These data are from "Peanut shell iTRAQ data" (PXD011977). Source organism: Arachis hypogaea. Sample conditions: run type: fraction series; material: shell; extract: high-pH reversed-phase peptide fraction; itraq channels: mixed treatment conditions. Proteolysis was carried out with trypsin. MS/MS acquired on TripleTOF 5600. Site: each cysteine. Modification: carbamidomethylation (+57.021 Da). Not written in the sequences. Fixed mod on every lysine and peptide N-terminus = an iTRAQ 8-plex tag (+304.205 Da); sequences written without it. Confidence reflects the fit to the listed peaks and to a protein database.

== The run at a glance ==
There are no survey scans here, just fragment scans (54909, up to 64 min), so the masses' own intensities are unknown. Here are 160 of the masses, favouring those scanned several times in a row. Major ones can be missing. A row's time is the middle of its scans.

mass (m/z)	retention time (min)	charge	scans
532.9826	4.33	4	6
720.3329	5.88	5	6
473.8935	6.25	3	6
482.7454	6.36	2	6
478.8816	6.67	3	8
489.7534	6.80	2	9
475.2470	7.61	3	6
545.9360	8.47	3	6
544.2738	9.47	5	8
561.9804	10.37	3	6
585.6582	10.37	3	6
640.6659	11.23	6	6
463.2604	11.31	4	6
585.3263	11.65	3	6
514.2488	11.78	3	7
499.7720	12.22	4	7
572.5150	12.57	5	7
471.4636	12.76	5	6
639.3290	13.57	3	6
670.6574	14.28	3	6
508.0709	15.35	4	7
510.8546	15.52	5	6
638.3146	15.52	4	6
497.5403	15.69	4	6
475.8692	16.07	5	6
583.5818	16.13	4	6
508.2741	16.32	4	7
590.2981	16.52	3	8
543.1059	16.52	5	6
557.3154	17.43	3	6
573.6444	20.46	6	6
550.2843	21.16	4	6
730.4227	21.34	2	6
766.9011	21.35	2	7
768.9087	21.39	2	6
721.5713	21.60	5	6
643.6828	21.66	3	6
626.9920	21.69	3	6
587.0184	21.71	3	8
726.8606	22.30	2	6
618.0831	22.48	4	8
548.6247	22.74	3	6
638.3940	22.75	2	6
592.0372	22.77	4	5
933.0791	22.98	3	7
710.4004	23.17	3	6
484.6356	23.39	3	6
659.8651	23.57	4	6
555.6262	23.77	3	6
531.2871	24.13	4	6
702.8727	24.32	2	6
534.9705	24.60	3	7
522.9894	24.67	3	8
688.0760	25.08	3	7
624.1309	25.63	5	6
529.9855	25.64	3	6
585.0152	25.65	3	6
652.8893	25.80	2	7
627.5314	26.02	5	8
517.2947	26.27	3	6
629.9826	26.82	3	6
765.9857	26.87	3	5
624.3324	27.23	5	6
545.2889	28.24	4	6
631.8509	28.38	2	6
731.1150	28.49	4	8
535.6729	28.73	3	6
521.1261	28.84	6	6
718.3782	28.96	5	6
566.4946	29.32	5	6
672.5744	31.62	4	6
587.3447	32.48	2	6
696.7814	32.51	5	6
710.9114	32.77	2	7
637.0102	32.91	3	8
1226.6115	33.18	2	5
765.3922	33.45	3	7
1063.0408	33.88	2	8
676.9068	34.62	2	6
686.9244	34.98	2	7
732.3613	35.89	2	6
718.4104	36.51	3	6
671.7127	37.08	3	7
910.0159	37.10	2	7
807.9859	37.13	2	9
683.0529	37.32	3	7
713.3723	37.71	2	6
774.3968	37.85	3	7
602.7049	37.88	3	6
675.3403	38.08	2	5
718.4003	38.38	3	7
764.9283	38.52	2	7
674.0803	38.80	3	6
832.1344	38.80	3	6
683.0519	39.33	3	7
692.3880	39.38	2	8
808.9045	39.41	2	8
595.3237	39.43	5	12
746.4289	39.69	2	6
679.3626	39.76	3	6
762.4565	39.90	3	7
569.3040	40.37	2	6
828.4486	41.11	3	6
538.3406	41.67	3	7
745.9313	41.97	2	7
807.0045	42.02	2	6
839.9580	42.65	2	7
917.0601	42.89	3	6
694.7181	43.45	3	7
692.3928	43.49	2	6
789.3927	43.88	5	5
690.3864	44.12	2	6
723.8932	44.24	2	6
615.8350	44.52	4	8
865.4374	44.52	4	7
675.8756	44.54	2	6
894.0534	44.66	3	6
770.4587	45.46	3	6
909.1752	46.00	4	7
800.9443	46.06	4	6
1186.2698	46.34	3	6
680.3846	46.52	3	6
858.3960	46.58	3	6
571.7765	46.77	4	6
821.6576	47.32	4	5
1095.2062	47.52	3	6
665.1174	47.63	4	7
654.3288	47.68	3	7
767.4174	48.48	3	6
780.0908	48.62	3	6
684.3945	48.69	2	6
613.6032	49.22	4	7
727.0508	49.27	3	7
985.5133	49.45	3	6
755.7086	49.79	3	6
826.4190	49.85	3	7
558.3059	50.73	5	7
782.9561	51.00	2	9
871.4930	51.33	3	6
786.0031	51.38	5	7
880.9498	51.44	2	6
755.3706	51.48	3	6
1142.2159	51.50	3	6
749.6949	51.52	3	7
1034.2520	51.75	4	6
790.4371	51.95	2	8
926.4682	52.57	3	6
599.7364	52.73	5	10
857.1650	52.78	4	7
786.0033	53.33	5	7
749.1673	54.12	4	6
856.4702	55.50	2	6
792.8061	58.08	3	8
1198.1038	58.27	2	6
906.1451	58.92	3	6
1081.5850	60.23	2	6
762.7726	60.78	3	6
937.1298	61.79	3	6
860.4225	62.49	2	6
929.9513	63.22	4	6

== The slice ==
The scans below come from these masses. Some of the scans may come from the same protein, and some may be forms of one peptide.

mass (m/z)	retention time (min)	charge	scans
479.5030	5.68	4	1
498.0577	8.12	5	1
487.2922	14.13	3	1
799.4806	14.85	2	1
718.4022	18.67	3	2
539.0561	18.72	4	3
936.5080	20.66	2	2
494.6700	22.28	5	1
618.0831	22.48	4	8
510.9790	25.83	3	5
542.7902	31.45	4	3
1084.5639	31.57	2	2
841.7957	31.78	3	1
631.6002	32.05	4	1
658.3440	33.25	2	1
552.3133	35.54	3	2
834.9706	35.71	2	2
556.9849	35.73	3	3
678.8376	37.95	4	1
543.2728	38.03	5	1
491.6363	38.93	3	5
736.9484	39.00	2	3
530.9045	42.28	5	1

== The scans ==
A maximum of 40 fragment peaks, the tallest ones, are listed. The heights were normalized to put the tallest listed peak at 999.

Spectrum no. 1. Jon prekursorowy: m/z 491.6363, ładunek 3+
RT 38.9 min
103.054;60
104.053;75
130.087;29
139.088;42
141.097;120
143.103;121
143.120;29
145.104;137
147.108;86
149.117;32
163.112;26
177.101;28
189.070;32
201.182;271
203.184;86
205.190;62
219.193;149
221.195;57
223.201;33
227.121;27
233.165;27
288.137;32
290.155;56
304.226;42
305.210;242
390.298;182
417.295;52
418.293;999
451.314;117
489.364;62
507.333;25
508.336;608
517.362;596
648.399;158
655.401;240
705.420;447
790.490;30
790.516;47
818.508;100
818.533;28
Annotation: [(104.053, "M immonium"), (189.070, "int(MG)"), (288.137, "int(VMG)"), (305.210, "whole tag"), (390.298, "a1"), (418.293, "b1"), (451.314, "y1"), (489.364, "a2"), (508.336, "y2"), (517.362, "b2"), (648.399, "b3"), (655.401, "y3"), (705.420, "b4"), (818.508, "b5")]
Candidates, best first:
1) IVMGLFGK (0.99)
Protein: Peptidyl-prolyl cis-trans isomerase (Ahy_A10g049779, A0A445B7W5)

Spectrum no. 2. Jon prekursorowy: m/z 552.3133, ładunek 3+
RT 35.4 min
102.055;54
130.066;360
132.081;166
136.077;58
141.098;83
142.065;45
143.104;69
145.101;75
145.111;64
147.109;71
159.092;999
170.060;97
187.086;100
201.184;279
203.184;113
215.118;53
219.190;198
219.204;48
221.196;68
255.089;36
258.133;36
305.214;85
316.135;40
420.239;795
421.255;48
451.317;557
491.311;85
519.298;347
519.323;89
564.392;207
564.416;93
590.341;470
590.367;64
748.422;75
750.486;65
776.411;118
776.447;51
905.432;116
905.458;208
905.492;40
Annotation: [(102.055, "E immonium"), (159.092, "W immonium"), (420.239, "b1"), (451.317, "y1"), (491.311, "a2"), (519.298, "b2"), (564.392, "y2"), (590.341, "b3"), (748.422, "a4"), (750.486, "y3"), (776.411, "b4"), (905.458, "b5")]
Candidates, best first:
1) DVAWEWLK (0.99)
Protein: a variant or close relative of Aminopeptidase (Ahy_A07g033251, A0A445C8Y0)

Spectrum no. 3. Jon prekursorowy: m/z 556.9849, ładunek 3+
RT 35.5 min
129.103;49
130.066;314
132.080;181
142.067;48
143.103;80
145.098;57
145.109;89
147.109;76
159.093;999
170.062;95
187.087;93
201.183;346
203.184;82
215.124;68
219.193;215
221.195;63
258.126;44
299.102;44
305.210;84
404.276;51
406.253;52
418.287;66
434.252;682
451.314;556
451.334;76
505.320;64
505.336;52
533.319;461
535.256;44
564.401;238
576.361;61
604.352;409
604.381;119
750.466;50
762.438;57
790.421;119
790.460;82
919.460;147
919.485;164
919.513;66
Annotation: [(159.093, "W immonium"), (305.210, "whole tag"), (406.253, "a1"), (434.252, "b1"), (451.314, "y1"), (505.336, "a2"), (533.319, "b2"), (564.401, "y2"), (576.361, "a3"), (604.352, "b3"), (750.466, "y3"), (762.438, "a4"), (790.421, "b4"), (919.485, "b5")]
Candidates, best first:
1) EVAWEWLK (0.99)
Protein: Aminopeptidase (Ahy_A07g033251, A0A445C8Y0)

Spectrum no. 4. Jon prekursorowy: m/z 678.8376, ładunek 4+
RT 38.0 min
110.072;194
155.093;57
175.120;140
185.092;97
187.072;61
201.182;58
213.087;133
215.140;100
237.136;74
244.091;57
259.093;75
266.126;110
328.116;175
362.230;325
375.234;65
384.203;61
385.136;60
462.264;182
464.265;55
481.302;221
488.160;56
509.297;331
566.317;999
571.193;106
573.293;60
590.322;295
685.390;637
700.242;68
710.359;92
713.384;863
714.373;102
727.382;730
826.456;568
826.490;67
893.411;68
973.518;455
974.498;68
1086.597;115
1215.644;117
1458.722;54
Annotation: [(110.072, "H immonium"), (175.120, "y1"), (185.092, "int(PD-28)"), (187.072, "int(GE)"), (213.087, "int(PD)"), (215.140, "int(IT)"), (244.091, "int(GGE)"), (259.093, "int(EE)"), (266.126, "int(HQ)"), (362.230, "b1"), (375.234, "y3"), (384.203, "int(FVH)"), (385.136, "int(PDDG)"), (462.264, "y4"), (481.302, "a2"), (509.297, "b2"), (566.317, "b3"), (571.193, "int(PDDGGE)"), (573.293, "y5-17"), (590.322, "y5"), (685.390, "a4"), (710.359, "y6-17"), (713.384, "b4"), (727.382, "y6"), (826.456, "y7"), (826.490, "b5"), (893.411, "y16(2+)"), (973.518, "y8"), (1086.597, "y9"), (1215.644, "y10"), (1458.722, "y13")]
Candidates, best first:
1) GFGFITPDDGGEELFVHQSSIR (0.99)
Protein: Uncharacterized protein (Ahy_B03g067931, A0A445A8H5)

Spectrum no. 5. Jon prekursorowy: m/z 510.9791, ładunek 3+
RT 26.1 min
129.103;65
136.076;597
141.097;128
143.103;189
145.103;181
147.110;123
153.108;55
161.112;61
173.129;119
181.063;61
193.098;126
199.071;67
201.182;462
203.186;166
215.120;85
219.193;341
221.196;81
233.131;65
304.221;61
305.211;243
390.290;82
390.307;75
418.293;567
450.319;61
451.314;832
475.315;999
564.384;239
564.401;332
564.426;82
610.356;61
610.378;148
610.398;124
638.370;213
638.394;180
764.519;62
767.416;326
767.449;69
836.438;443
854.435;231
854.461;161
Annotation: [(136.076, "Y immonium"), (305.211, "whole tag"), (390.307, "a1"), (418.293, "b1"), (451.314, "y1"), (475.315, "b2"), (564.401, "y2"), (610.378, "a3"), (638.370, "b3"), (764.519, "y4"), (767.416, "b4"), (836.438, "b5-18"), (854.461, "b5")]
Candidates, best first:
1) LGYESLLK (0.99)
Protein: a variant or close relative of Aminopeptidase (Ahy_A07g033251, A0A445C8Y0)

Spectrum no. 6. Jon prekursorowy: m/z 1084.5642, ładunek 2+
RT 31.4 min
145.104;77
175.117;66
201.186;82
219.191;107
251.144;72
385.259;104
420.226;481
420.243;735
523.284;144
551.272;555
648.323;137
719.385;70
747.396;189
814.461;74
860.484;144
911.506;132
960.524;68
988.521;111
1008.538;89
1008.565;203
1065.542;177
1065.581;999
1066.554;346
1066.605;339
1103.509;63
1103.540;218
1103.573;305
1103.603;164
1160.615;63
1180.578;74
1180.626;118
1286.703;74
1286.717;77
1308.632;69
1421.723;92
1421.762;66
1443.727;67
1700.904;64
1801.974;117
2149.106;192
Annotation: [(175.117, "y1"), (385.259, "y3"), (420.243, "b1"), (523.284, "a2"), (551.272, "b2"), (648.323, "b3"), (747.396, "b4"), (814.461, "y8"), (860.484, "b5"), (911.506, "y9"), (1008.565, "y10"), (1065.581, "y11"), (1103.573, "b7"), (1160.615, "b8"), (1180.626, "y12"), (1421.762, "y14")]
Candidates, best first:
1) DMPVLQDGPPPGGFAPIR (0.99)
Protein: NADH dehydrogenase [ubiquinone] 1 alpha subcomplex subunit 13 (Ahy_B03g062092, A0A444ZT40)

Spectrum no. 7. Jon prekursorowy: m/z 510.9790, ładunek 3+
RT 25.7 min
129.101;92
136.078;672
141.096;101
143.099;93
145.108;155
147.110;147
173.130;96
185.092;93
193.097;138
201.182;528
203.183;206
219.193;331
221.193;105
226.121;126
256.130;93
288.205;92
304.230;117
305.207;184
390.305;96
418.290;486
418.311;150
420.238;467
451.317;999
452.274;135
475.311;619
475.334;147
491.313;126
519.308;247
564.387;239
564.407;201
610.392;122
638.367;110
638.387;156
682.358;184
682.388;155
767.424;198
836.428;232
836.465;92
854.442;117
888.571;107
Same precursor as scan 5 and at about the same time. Shared peaks include that scan's b1, b2, b4, b5, y1 and y2.
Annotation: [(136.078, "Y immonium"), (390.305, "a1"), (418.290, "b1"), (451.317, "y1"), (475.311, "b2"), (564.407, "y2"), (610.392, "a3"), (638.387, "b3"), (767.424, "b4"), (854.442, "b5")]
Candidates, best first:
1) LGYESLLK (0.99)
Protein: a variant or close relative of Aminopeptidase (Ahy_A07g033251, A0A445C8Y0)

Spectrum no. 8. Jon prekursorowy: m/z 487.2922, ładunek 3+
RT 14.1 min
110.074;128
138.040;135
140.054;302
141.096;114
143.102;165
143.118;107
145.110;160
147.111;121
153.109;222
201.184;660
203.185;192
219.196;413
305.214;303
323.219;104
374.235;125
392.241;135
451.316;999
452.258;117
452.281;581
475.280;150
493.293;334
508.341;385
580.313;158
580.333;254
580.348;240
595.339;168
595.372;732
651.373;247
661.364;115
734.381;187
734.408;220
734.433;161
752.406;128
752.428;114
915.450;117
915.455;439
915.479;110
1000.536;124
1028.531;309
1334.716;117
Annotation: [(305.214, "whole tag"), (451.316, "y1"), (452.281, "b1"), (508.341, "y2"), (580.333, "b2"), (595.372, "y3"), (651.373, "b3"), (734.408, "b4-18"), (752.428, "b4")]
Candidates, best first:
1) FQATISGK (0.99)
Protein: Peptidase M20 dimerisation domain-containing protein (Ahy_A09g046334, A0A445BPI3)

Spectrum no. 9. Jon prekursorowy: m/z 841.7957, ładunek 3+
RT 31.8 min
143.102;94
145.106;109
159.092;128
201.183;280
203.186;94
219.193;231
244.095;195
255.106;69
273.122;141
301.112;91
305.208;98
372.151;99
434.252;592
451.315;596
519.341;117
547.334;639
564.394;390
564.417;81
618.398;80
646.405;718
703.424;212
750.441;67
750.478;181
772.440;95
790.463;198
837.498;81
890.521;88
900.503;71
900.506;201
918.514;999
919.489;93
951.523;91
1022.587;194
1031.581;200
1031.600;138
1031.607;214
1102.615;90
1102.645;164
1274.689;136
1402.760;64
Annotation: [(159.092, "W immonium"), (301.112, "int(GDQ)"), (305.208, "whole tag"), (372.151, "int(AGDQ)"), (434.252, "b1"), (451.315, "y1"), (519.341, "a2"), (547.334, "b2"), (564.394, "y2"), (618.398, "a3"), (646.405, "b3"), (703.424, "b4"), (750.478, "y3"), (772.440, "b5-18"), (790.463, "b5"), (837.498, "y4"), (890.521, "a6"), (900.506, "b6-18"), (918.514, "b6"), (1022.587, "y6"), (1031.607, "b7"), (1102.645, "b8"), (1274.689, "b10"), (1402.760, "b11")]
Candidates, best first:
1) ELVGSQIAGDQVANSWIK (0.99)
Protein: Aminopeptidase (Ahy_A07g033251, A0A445C8Y0)

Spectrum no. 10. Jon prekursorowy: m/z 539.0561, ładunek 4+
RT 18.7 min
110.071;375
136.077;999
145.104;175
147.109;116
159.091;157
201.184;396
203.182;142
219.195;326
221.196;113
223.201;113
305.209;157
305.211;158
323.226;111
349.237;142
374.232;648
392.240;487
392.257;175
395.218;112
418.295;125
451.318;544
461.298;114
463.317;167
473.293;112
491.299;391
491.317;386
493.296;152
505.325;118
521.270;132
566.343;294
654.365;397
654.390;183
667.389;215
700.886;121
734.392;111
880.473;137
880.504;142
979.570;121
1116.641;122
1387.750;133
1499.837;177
Annotation: [(110.071, "H immonium"), (136.077, "Y immonium"), (305.211, "whole tag"), (392.240, "b1"), (451.318, "y1"), (463.317, "a2"), (473.293, "b2-18"), (491.317, "b2"), (566.343, "y2"), (654.365, "b3"), (667.389, "y3"), (700.886, "y10(2+)"), (880.504, "y5"), (979.570, "y6"), (1116.641, "y7"), (1387.750, "b10"), (1499.837, "y11")]
Candidates, best first:
1) SVYVGNIHVNVTDK (0.99)
Protein: RRM domain-containing protein (Ahy_A08g040722, A0A445C092)

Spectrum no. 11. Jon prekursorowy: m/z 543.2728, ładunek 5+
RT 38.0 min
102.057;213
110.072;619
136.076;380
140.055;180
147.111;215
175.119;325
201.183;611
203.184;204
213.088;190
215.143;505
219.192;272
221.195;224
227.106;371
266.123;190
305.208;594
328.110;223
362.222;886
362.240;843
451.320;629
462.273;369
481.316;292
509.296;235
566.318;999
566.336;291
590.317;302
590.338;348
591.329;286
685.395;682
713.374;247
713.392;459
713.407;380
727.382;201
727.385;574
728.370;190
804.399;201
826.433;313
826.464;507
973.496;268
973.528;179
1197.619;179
Same neutral mass as scan 4, in a different charge state and at about the same time. Shared peaks include scan 4's b2, b3, b4, y1, y4, y5, y6 and y8.
Annotation: [(110.072, "H immonium"), (175.119, "y1"), (362.240, "b1"), (462.273, "y4"), (481.316, "a2"), (509.296, "b2"), (566.318, "b3"), (590.317, "y5"), (685.395, "a4"), (713.392, "b4"), (727.385, "y6"), (826.464, "b5"), (973.528, "y8"), (1197.619, "y10-18")]
Candidates, best first:
1) GFGFITPDDGGEELFVHQSSIR (0.90)
Protein: Uncharacterized protein (Ahy_B03g067931, A0A445A8H5)

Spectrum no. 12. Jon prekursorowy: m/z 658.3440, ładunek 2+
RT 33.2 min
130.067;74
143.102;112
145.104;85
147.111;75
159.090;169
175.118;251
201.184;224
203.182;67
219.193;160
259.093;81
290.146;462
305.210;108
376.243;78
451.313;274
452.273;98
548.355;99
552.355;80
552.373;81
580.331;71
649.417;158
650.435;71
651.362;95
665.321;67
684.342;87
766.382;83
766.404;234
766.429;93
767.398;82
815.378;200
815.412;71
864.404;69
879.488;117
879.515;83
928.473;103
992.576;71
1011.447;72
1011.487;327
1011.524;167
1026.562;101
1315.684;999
Annotation: [(175.118, "y1"), (290.146, "y2"), (305.210, "whole tag"), (452.273, "b1"), (552.355, "a2"), (580.331, "b2"), (651.362, "b3"), (665.321, "y5"), (864.404, "y7"), (1026.562, "b6"), (1315.684, "p")]
Candidates, best first:
1) FQAFLN(+0.98)DR (0.99)
Protein: Aminopeptidase (Ahy_A07g033251, A0A445C8Y0)

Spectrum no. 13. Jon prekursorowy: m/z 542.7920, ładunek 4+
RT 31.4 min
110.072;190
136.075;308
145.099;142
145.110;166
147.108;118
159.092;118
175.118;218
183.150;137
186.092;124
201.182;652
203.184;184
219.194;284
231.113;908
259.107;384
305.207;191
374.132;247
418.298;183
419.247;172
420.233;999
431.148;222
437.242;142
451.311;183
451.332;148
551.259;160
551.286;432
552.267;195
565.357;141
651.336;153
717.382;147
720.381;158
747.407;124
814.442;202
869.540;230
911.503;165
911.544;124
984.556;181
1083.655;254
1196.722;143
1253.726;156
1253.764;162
Same neutral mass as scan 6, at another charge and at about the same time. Recurring here: scan 6's b1, b4, y1 and y9.
Annotation: [(175.118, "y1"), (420.233, "b1"), (551.286, "b2"), (747.407, "b4"), (814.442, "y8"), (911.503, "y9")]
Candidates, best first:
1) DMPVLQDGPPPGGFAPIR (0.90)
Protein: NADH dehydrogenase [ubiquinone] 1 alpha subcomplex subunit 13 (Ahy_B03g062092, A0A444ZT40)

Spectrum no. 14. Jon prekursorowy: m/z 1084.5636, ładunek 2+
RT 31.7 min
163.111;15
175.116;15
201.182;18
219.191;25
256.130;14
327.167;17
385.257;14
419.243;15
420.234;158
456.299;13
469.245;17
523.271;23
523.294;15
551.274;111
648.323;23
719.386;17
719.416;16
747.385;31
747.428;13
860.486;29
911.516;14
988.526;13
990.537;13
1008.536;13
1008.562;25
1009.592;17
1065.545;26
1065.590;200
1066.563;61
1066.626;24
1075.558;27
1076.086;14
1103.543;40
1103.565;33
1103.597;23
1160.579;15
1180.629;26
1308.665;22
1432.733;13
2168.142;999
The same precursor as scan 6 and at about the same time. Recurring here: scan 6's b5, b7, y1, y3, y9, y10, y11 and y12.
Annotation: [(175.116, "y1"), (385.257, "y3"), (420.234, "b1"), (456.299, "y4"), (523.294, "a2"), (551.274, "b2"), (648.323, "b3"), (860.486, "b5"), (911.516, "y9"), (988.526, "b6"), (1008.562, "y10"), (1065.590, "y11"), (1075.558, "p-18(2+)"), (1076.086, "p-17(2+)"), (1103.565, "b7"), (1160.579, "b8"), (1180.629, "y12"), (1308.665, "y13"), (2168.142, "p")]
Candidates, best first:
1) DMPVLQDGPPPGGFAPIR (0.99)
Protein: NADH dehydrogenase [ubiquinone] 1 alpha subcomplex subunit 13 (Ahy_B03g062092, A0A444ZT40)

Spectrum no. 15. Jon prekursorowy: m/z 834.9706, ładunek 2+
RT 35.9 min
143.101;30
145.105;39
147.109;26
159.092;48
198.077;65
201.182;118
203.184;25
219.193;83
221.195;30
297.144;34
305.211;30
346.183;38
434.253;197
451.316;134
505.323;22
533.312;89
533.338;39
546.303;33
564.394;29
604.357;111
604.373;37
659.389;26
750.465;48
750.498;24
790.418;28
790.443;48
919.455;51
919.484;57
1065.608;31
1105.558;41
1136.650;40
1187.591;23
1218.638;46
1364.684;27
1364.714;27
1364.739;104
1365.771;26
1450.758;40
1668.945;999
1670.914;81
The same neutral mass as scan 3, in a different charge state and at about the same time. Shared peaks include scan 3's b1, b3, b5, y1 and y2.
Annotation: [(159.092, "W immonium"), (305.211, "whole tag"), (434.253, "b1"), (451.316, "y1"), (505.323, "a2"), (533.312, "y5(2+)"), (564.394, "y2"), (604.357, "b3"), (790.443, "b4"), (919.484, "b5"), (1065.608, "y5"), (1105.558, "b6"), (1136.650, "y6"), (1218.638, "b7"), (1668.945, "p")]
Candidates, best first:
1) EVAWEWLK (0.99)
Protein: Aminopeptidase (Ahy_A07g033251, A0A445C8Y0)

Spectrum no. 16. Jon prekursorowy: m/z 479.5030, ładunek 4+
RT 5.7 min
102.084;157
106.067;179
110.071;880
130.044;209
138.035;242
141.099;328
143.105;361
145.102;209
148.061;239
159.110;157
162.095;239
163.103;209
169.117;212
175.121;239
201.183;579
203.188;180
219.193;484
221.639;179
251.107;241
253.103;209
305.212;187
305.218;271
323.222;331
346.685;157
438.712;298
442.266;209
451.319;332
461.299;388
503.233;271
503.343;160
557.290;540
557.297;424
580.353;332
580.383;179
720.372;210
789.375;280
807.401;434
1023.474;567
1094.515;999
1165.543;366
Annotation: [(110.071, "H immonium"), (148.061, "y1"), (221.639, "b1(2+)"), (305.212, "whole tag"), (438.712, "b5-18(2+)"), (442.266, "b1"), (503.233, "b6-18(2+)"), (557.297, "b2"), (580.353, "y2"), (720.372, "b3"), (789.375, "b4-18"), (807.401, "b4"), (1023.474, "b6"), (1094.515, "b7"), (1165.543, "b8")]
Candidates, best first:
1) HDYSSEAAVAKE (0.99)
Protein: Mitochondrial pyruvate carrier (Ahy_A04g021146, A0A445DJE5)

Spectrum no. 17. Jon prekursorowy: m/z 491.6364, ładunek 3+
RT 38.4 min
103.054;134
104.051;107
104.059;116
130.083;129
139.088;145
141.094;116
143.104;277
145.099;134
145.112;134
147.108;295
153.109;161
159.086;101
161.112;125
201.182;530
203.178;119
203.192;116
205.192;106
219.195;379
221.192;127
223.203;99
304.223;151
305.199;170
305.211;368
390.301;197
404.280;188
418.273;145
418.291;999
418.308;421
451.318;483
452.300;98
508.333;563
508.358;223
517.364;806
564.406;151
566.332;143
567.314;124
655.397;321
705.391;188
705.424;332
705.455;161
The same precursor as scan 1. Recurring here: scan 1's b1, b2, b4, y1, y2 and y3.
Annotation: [(104.051, "M immonium"), (305.211, "whole tag"), (390.301, "a1"), (418.291, "b1"), (451.318, "y1"), (508.333, "y2"), (517.364, "b2"), (655.397, "y3"), (705.424, "b4")]
Candidates, best first:
1) IVMGLFGK (0.99)
Protein: Peptidyl-prolyl cis-trans isomerase (Ahy_A10g049779, A0A445B7W5)

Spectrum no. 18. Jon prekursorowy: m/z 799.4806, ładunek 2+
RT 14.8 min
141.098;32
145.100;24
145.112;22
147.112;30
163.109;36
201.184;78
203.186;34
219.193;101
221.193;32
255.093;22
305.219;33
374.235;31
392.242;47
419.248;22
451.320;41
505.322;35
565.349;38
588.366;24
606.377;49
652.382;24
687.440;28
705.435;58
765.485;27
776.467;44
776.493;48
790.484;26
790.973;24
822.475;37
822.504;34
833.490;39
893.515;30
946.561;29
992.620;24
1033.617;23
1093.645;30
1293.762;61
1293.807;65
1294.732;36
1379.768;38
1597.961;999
Annotation: [(392.242, "b1"), (451.320, "y1"), (505.322, "b2"), (588.366, "b3-18"), (606.377, "b3"), (652.382, "y3"), (687.440, "b4-18"), (705.435, "b4"), (765.485, "y4"), (776.493, "b5"), (790.484, "p-18(2+)"), (790.973, "p-17(2+)"), (822.504, "y5"), (833.490, "b6"), (992.620, "y7"), (1033.617, "b8"), (1093.645, "y8"), (1597.961, "p")]
Candidates, best first:
1) SLTVAGISNK (0.99)
Protein: Anticodon-binding domain-containing protein (Ahy_A04g017085, A0A445D9X3)

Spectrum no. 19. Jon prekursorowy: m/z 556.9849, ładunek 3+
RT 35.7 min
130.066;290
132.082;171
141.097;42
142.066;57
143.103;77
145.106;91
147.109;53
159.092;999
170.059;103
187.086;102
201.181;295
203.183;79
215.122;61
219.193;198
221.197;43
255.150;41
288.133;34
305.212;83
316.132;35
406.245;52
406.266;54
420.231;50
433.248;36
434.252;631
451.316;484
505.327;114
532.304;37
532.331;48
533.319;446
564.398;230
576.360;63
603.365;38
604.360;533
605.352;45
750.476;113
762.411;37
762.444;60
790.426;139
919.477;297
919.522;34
Same precursor as scan 3 and at about the same time. Shared peaks include that scan's b1, b2, b3, b5, y1, y2 and y3.
Annotation: [(159.092, "W immonium"), (305.212, "whole tag"), (434.252, "b1"), (451.316, "y1"), (505.327, "a2"), (533.319, "b2"), (564.398, "y2"), (576.360, "a3"), (604.360, "b3"), (750.476, "y3"), (919.477, "b5")]
Candidates, best first:
1) EVAWEWLK (0.99)
Protein: Aminopeptidase (Ahy_A07g033251, A0A445C8Y0)

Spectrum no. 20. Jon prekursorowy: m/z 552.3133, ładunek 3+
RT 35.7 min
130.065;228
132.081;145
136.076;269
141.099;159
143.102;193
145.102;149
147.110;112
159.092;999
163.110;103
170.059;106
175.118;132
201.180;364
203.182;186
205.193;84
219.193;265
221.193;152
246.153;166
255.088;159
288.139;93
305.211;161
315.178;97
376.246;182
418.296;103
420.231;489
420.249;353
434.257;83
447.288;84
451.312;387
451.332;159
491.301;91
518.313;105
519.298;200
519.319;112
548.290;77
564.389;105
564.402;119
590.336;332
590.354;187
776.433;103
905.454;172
The same precursor as scan 2 and at about the same time. Shared peaks include scan 2's b1, b2, b3, b5, y1 and y2.
Annotation: [(159.092, "W immonium"), (305.211, "whole tag"), (420.231, "b1"), (451.312, "y1"), (491.301, "a2"), (519.298, "b2"), (564.402, "y2"), (590.336, "b3"), (905.454, "b5")]
Candidates, best first:
1) DVAWEWLK (0.99)
Protein: a variant or close relative of Aminopeptidase (Ahy_A07g033251, A0A445C8Y0)

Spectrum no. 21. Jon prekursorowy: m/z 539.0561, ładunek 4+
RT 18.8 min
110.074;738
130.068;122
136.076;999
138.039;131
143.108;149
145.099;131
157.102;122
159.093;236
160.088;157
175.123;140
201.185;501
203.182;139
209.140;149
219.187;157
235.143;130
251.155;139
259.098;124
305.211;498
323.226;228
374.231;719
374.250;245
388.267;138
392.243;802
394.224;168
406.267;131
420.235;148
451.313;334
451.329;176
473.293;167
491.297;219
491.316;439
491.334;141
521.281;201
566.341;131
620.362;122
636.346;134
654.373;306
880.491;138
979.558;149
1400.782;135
Same precursor as scan 10 and at about the same time. The peaks in common include scan 10's b1, b2, b3, y1, y2, y5 and y6.
Annotation: [(110.074, "H immonium"), (136.076, "Y immonium"), (305.211, "whole tag"), (392.243, "b1"), (451.313, "y1"), (473.293, "b2-18"), (491.316, "b2"), (566.341, "y2"), (654.373, "b3"), (880.491, "y5"), (979.558, "y6"), (1400.782, "y10")]
Candidates, best first:
1) SVYVGNIHVNVTDK (0.99)
Protein: RRM domain-containing protein (Ahy_A08g040722, A0A445C092)

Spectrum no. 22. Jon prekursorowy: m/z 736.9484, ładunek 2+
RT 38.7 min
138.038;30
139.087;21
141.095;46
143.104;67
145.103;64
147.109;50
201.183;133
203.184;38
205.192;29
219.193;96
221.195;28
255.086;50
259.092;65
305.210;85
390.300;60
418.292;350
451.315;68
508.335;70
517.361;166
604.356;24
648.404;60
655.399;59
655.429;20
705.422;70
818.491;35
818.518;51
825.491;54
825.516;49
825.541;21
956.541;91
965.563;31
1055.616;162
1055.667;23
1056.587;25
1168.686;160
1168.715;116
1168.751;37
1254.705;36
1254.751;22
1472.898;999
Same neutral mass as scan 1, in a different charge state and at about the same time. Shared peaks include that scan's b1, b2, b3, b4, b5, y1, y2 and y3.
Annotation: [(305.210, "whole tag"), (390.300, "a1"), (418.292, "b1"), (451.315, "y1"), (508.335, "y2"), (517.361, "b2"), (648.404, "b3"), (655.399, "y3"), (705.422, "b4"), (818.518, "b5"), (825.516, "y5"), (956.541, "y6"), (965.563, "b6"), (1055.616, "y7"), (1472.898, "p")]
Candidates, best first:
1) IVMGLFGK (0.99)
Protein: Peptidyl-prolyl cis-trans isomerase (Ahy_A10g049779, A0A445B7W5)

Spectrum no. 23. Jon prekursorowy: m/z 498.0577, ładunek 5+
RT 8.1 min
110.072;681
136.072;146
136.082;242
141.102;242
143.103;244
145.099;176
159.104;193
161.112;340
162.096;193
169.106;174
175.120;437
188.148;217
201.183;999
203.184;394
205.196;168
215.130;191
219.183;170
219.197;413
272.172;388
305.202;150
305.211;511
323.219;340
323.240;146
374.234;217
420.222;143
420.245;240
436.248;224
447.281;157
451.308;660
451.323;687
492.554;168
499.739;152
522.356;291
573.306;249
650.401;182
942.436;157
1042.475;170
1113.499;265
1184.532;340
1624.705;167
Annotation: [(110.072, "H immonium"), (305.211, "whole tag"), (436.248, "b1"), (451.323, "y1"), (499.739, "b6(2+)"), (522.356, "y2"), (573.306, "b2"), (650.401, "y4"), (1113.499, "b7"), (1184.532, "b8"), (1624.705, "b12")]
Candidates, best first:
1) MHACGHDAHTAMVLGAAK (0.99)
Protein: Peptidase M20 dimerisation domain-containing protein (Ahy_A09g046334, A0A445BPI3)

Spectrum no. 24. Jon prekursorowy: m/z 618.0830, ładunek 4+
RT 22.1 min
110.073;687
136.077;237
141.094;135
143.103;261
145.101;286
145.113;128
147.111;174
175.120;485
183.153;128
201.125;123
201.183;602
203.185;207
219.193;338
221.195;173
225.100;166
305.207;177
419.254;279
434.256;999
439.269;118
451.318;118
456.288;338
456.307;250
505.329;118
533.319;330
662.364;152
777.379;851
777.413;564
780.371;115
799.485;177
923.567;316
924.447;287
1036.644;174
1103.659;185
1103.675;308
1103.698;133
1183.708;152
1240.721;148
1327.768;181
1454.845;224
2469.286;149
Annotation: [(110.073, "H immonium"), (175.120, "y1"), (305.207, "whole tag"), (434.256, "b1"), (439.269, "y4-17"), (456.288, "y4"), (505.329, "a2"), (533.319, "b2"), (662.364, "b3"), (777.379, "b4"), (924.447, "b5"), (1103.675, "y8"), (1240.721, "y9"), (1327.768, "y10")]
Candidates, best first:
1) EVEDFFASHGGTKPIAR (0.99)
Protein: Aminopeptidase (Ahy_A07g033251, A0A445C8Y0)

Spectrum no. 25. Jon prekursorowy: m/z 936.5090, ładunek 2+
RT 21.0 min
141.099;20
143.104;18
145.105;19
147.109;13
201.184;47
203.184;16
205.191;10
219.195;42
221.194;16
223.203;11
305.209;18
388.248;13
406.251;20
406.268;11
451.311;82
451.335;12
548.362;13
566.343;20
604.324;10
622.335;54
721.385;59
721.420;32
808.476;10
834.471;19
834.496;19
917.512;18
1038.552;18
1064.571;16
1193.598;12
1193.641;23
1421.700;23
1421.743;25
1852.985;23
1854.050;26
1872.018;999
Annotation: [(406.268, "b1"), (451.311, "y1"), (566.343, "y2"), (604.324, "b3-18"), (622.335, "b3"), (808.476, "y4"), (834.496, "b5"), (917.512, "b6-18"), (1038.552, "y6"), (1064.571, "b7"), (1193.641, "b8"), (1421.743, "b10")]
Candidates, best first:
1) TSEVITEELDK (0.99)
Protein: Peptidase M20 dimerisation domain-containing protein (Ahy_A09g046334, A0A445BPI3)

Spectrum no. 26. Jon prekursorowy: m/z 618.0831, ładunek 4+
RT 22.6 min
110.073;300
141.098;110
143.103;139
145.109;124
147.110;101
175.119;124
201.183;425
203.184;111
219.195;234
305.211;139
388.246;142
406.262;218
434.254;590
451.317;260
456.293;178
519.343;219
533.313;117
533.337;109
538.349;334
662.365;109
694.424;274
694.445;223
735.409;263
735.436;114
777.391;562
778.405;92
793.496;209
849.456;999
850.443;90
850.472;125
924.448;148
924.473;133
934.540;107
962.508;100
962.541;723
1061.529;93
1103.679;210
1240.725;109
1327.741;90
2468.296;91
Same precursor as scan 24. Shared peaks include that scan's b1, b3, b4, y1, y4, y8 and y9.
Annotation: [(110.073, "H immonium"), (175.119, "y1"), (305.211, "whole tag"), (406.262, "a1"), (434.254, "b1"), (456.293, "y4"), (662.365, "b3"), (777.391, "b4"), (924.473, "b5"), (1103.679, "y8"), (1240.725, "y9")]
Candidates, best first:
1) EVEDFFASHGGTKPIAR (0.99)
Protein: Aminopeptidase (Ahy_A07g033251, A0A445C8Y0)

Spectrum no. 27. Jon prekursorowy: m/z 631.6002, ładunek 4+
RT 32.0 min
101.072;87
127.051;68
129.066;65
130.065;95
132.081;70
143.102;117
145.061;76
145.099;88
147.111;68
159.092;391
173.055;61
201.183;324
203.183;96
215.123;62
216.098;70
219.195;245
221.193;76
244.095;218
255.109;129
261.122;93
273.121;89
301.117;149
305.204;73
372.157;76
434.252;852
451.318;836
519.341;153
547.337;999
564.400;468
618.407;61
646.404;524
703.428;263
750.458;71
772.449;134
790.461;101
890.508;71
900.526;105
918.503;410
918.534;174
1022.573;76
The same neutral mass as scan 9, at another charge and at about the same time. Shared peaks include scan 9's b2, b3, b4, b5, b6, y1, y2 and y6.
Annotation: [(101.072, "int(AG-28)"), (127.051, "int(GS-18)"), (129.066, "int(AG)"), (145.061, "int(GS)"), (159.092, "W immonium"), (173.055, "int(GD)"), (216.098, "int(SQ)"), (434.252, "b1"), (451.318, "y1"), (519.341, "a2"), (547.337, "b2"), (564.400, "y2"), (618.407, "a3"), (646.404, "b3"), (703.428, "b4"), (772.449, "b5-18"), (790.461, "b5"), (918.534, "b6"), (1022.573, "y6")]
Candidates, best first:
1) ELVGSQIAGDQVANSWIK (0.99)
Protein: Aminopeptidase (Ahy_A07g033251, A0A445C8Y0)

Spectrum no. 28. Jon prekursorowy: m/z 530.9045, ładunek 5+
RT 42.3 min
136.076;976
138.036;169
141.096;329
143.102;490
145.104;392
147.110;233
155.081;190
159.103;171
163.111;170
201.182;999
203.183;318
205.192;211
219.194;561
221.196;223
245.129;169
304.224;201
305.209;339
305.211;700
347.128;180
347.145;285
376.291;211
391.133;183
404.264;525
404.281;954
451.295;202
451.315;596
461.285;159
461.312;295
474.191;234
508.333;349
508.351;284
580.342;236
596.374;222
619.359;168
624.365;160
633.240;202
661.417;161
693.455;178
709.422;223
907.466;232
Annotation: [(136.076, "Y immonium"), (305.211, "whole tag"), (376.291, "a1"), (404.281, "b1"), (451.315, "y1"), (508.333, "y2"), (661.417, "b4")]
Candidates, best first:
1) VLSGMDVVYKIEAEGK (0.90)
Protein: a variant or close relative of Peptidyl-prolyl cis-trans isomerase (Ahy_A10g049779, A0A445B7W5)

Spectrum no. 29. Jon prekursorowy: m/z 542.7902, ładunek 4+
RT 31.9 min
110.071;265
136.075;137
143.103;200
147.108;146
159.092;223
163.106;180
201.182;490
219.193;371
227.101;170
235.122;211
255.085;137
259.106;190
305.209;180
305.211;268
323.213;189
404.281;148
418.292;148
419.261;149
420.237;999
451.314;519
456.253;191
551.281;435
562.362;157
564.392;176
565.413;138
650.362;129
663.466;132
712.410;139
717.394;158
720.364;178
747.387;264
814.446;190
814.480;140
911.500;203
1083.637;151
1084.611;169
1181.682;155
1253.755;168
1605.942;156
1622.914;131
The same precursor as scan 13 and at about the same time. Shared peaks include scan 13's b1, b2, y8 and y9.
Annotation: [(305.209, "whole tag"), (420.237, "b1"), (456.253, "y9(2+)"), (551.281, "b2"), (717.394, "y7"), (747.387, "b4"), (814.446, "y8"), (911.500, "y9")]
Candidates, best first:
1) DMPVLQDGPPPGGFAPIR (0.90)
Protein: NADH dehydrogenase [ubiquinone] 1 alpha subcomplex subunit 13 (Ahy_B03g062092, A0A444ZT40)

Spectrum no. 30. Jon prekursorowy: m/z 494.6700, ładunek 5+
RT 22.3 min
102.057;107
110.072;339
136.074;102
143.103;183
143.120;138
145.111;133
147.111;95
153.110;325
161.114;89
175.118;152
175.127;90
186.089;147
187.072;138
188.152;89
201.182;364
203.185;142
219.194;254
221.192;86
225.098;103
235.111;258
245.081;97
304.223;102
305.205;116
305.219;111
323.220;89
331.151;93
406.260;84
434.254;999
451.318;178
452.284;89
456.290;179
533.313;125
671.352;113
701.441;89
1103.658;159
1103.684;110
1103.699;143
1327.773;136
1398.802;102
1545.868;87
The same neutral mass as scan 26, in a different charge state and at about the same time. Shared peaks include scan 26's b1, y1, y4 and y8.
Annotation: [(110.072, "H immonium"), (175.118, "y1"), (406.260, "a1"), (434.254, "b1"), (456.290, "y4"), (533.313, "b2"), (1103.684, "y8"), (1327.773, "y10"), (1398.802, "y11"), (1545.868, "y12")]
Candidates, best first:
1) EVEDFFASHGGTKPIAR (0.99)
Protein: Aminopeptidase (Ahy_A07g033251, A0A445C8Y0)

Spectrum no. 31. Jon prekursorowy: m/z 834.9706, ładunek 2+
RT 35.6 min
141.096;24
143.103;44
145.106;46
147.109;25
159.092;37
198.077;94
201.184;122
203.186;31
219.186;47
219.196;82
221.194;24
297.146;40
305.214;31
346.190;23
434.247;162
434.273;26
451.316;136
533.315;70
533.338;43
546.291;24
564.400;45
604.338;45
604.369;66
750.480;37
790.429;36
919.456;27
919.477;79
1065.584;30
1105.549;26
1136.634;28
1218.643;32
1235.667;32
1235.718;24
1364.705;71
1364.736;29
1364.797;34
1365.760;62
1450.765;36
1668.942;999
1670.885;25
The same precursor as scan 15 and at about the same time. Recurring here: that scan's b4, b5, b6, b7, y1, y2, y5 and y6.
Annotation: [(159.092, "W immonium"), (434.247, "b1"), (451.316, "y1"), (533.315, "b2"), (564.400, "y2"), (604.369, "b3"), (750.480, "y3"), (790.429, "b4"), (919.477, "b5"), (1065.584, "y5"), (1105.549, "b6"), (1136.634, "y6"), (1218.643, "b7"), (1235.718, "y7"), (1668.942, "p")]
Candidates, best first:
1) EVAWEWLK (0.99)
Protein: Aminopeptidase (Ahy_A07g033251, A0A445C8Y0)

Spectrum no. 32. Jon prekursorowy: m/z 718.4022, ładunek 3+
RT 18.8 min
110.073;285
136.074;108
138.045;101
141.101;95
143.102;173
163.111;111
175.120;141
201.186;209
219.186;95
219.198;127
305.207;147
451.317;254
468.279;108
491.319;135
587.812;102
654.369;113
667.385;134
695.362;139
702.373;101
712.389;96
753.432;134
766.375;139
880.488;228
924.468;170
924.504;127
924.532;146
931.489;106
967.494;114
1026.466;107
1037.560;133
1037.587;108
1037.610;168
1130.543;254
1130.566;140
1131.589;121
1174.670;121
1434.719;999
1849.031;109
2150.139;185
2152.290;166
Same neutral mass as scan 10, in a different charge state and at about the same time. The peaks in common include scan 10's b2, b3, y1, y3 and y5.
Annotation: [(110.073, "H immonium"), (136.074, "Y immonium"), (451.317, "y1"), (491.319, "b2"), (654.369, "b3"), (667.385, "y3"), (712.389, "p-18(3+)"), (753.432, "b4"), (880.488, "y5"), (924.504, "b6"), (1037.587, "b7"), (1174.670, "b8")]
Candidates, best first:
1) SVYVGNIHVNVTDK (0.99)
Protein: RRM domain-containing protein (Ahy_A08g040722, A0A445C092)

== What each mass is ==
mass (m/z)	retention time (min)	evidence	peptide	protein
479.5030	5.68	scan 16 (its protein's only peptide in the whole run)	HDYSSEAAVAKE	Mitochondrial pyruvate carrier (A0A445DJE5) (rests on one peptide)
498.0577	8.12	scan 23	MHACGHDAHTAMVLGAAK	Peptidase M20 dimerisation domain-containing protein (A0A445BPI3)
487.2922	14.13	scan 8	FQATISGK	Peptidase M20 dimerisation domain-containing protein (A0A445BPI3)
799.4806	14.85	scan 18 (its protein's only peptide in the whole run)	SLTVAGISNK	Anticodon-binding domain-containing protein (A0A445D9X3) (rests on one peptide)
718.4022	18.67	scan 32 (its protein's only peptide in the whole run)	SVYVGNIHVNVTDK	RRM domain-containing protein (A0A445C092) (rests on one peptide)
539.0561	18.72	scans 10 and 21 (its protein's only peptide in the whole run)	SVYVGNIHVNVTDK	RRM domain-containing protein (A0A445C092) (rests on one peptide)
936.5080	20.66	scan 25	TSEVITEELDK	Peptidase M20 dimerisation domain-containing protein (A0A445BPI3)
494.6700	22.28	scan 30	EVEDFFASHGGTKPIAR	Aminopeptidase (A0A445C8Y0)
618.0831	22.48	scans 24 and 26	EVEDFFASHGGTKPIAR	Aminopeptidase (A0A445C8Y0)
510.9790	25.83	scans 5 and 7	LGYESLLK	a variant or close relative of Aminopeptidase (A0A445C8Y0)
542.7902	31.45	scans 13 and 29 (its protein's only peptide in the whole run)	DMPVLQDGPPPGGFAPIR	NADH dehydrogenase [ubiquinone] 1 alpha subcomplex subunit 13 (A0A444ZT40) (rests on one peptide)
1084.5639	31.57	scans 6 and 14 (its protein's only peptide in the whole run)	DMPVLQDGPPPGGFAPIR	NADH dehydrogenase [ubiquinone] 1 alpha subcomplex subunit 13 (A0A444ZT40) (rests on one peptide)
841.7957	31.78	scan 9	ELVGSQIAGDQVANSWIK	Aminopeptidase (A0A445C8Y0)
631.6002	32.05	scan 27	ELVGSQIAGDQVANSWIK	Aminopeptidase (A0A445C8Y0)
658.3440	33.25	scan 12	FQAFLN(+0.98)DR	Aminopeptidase (A0A445C8Y0)
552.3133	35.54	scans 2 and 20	DVAWEWLK	a variant or close relative of Aminopeptidase (A0A445C8Y0)
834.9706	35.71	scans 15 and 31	EVAWEWLK	Aminopeptidase (A0A445C8Y0)
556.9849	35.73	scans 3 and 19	EVAWEWLK	Aminopeptidase (A0A445C8Y0)
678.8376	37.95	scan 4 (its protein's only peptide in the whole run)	GFGFITPDDGGEELFVHQSSIR	Uncharacterized protein (A0A445A8H5) (rests on one peptide)
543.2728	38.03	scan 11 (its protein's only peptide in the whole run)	GFGFITPDDGGEELFVHQSSIR	Uncharacterized protein (A0A445A8H5) (rests on one peptide)
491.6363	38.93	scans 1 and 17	IVMGLFGK	Peptidyl-prolyl cis-trans isomerase (A0A445B7W5)
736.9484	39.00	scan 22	IVMGLFGK	Peptidyl-prolyl cis-trans isomerase (A0A445B7W5)
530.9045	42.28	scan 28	VLSGMDVVYKIEAEGK	a variant or close relative of Peptidyl-prolyl cis-trans isomerase (A0A445B7W5)

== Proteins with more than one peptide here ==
- Scans 1, 17, 22 and 28: 2 peptides of Peptidyl-prolyl cis-trans isomerase (Ahy_A10g049779, A0A445B7W5) or of its close relatives.
- Scans 2, 3, 5, 7, 9, 12, 15, 19, 20, 24, 26, 27, 30 and 31: 6 peptides of Aminopeptidase (Ahy_A07g033251, A0A445C8Y0) or of its close relatives.
- Scans 8, 23 and 25: 3 peptides of Peptidase M20 dimerisation domain-containing protein (Ahy_A09g046334, A0A445BPI3). These scans cover residues 82-92, 137-154 and 224-231 of its 447 residues.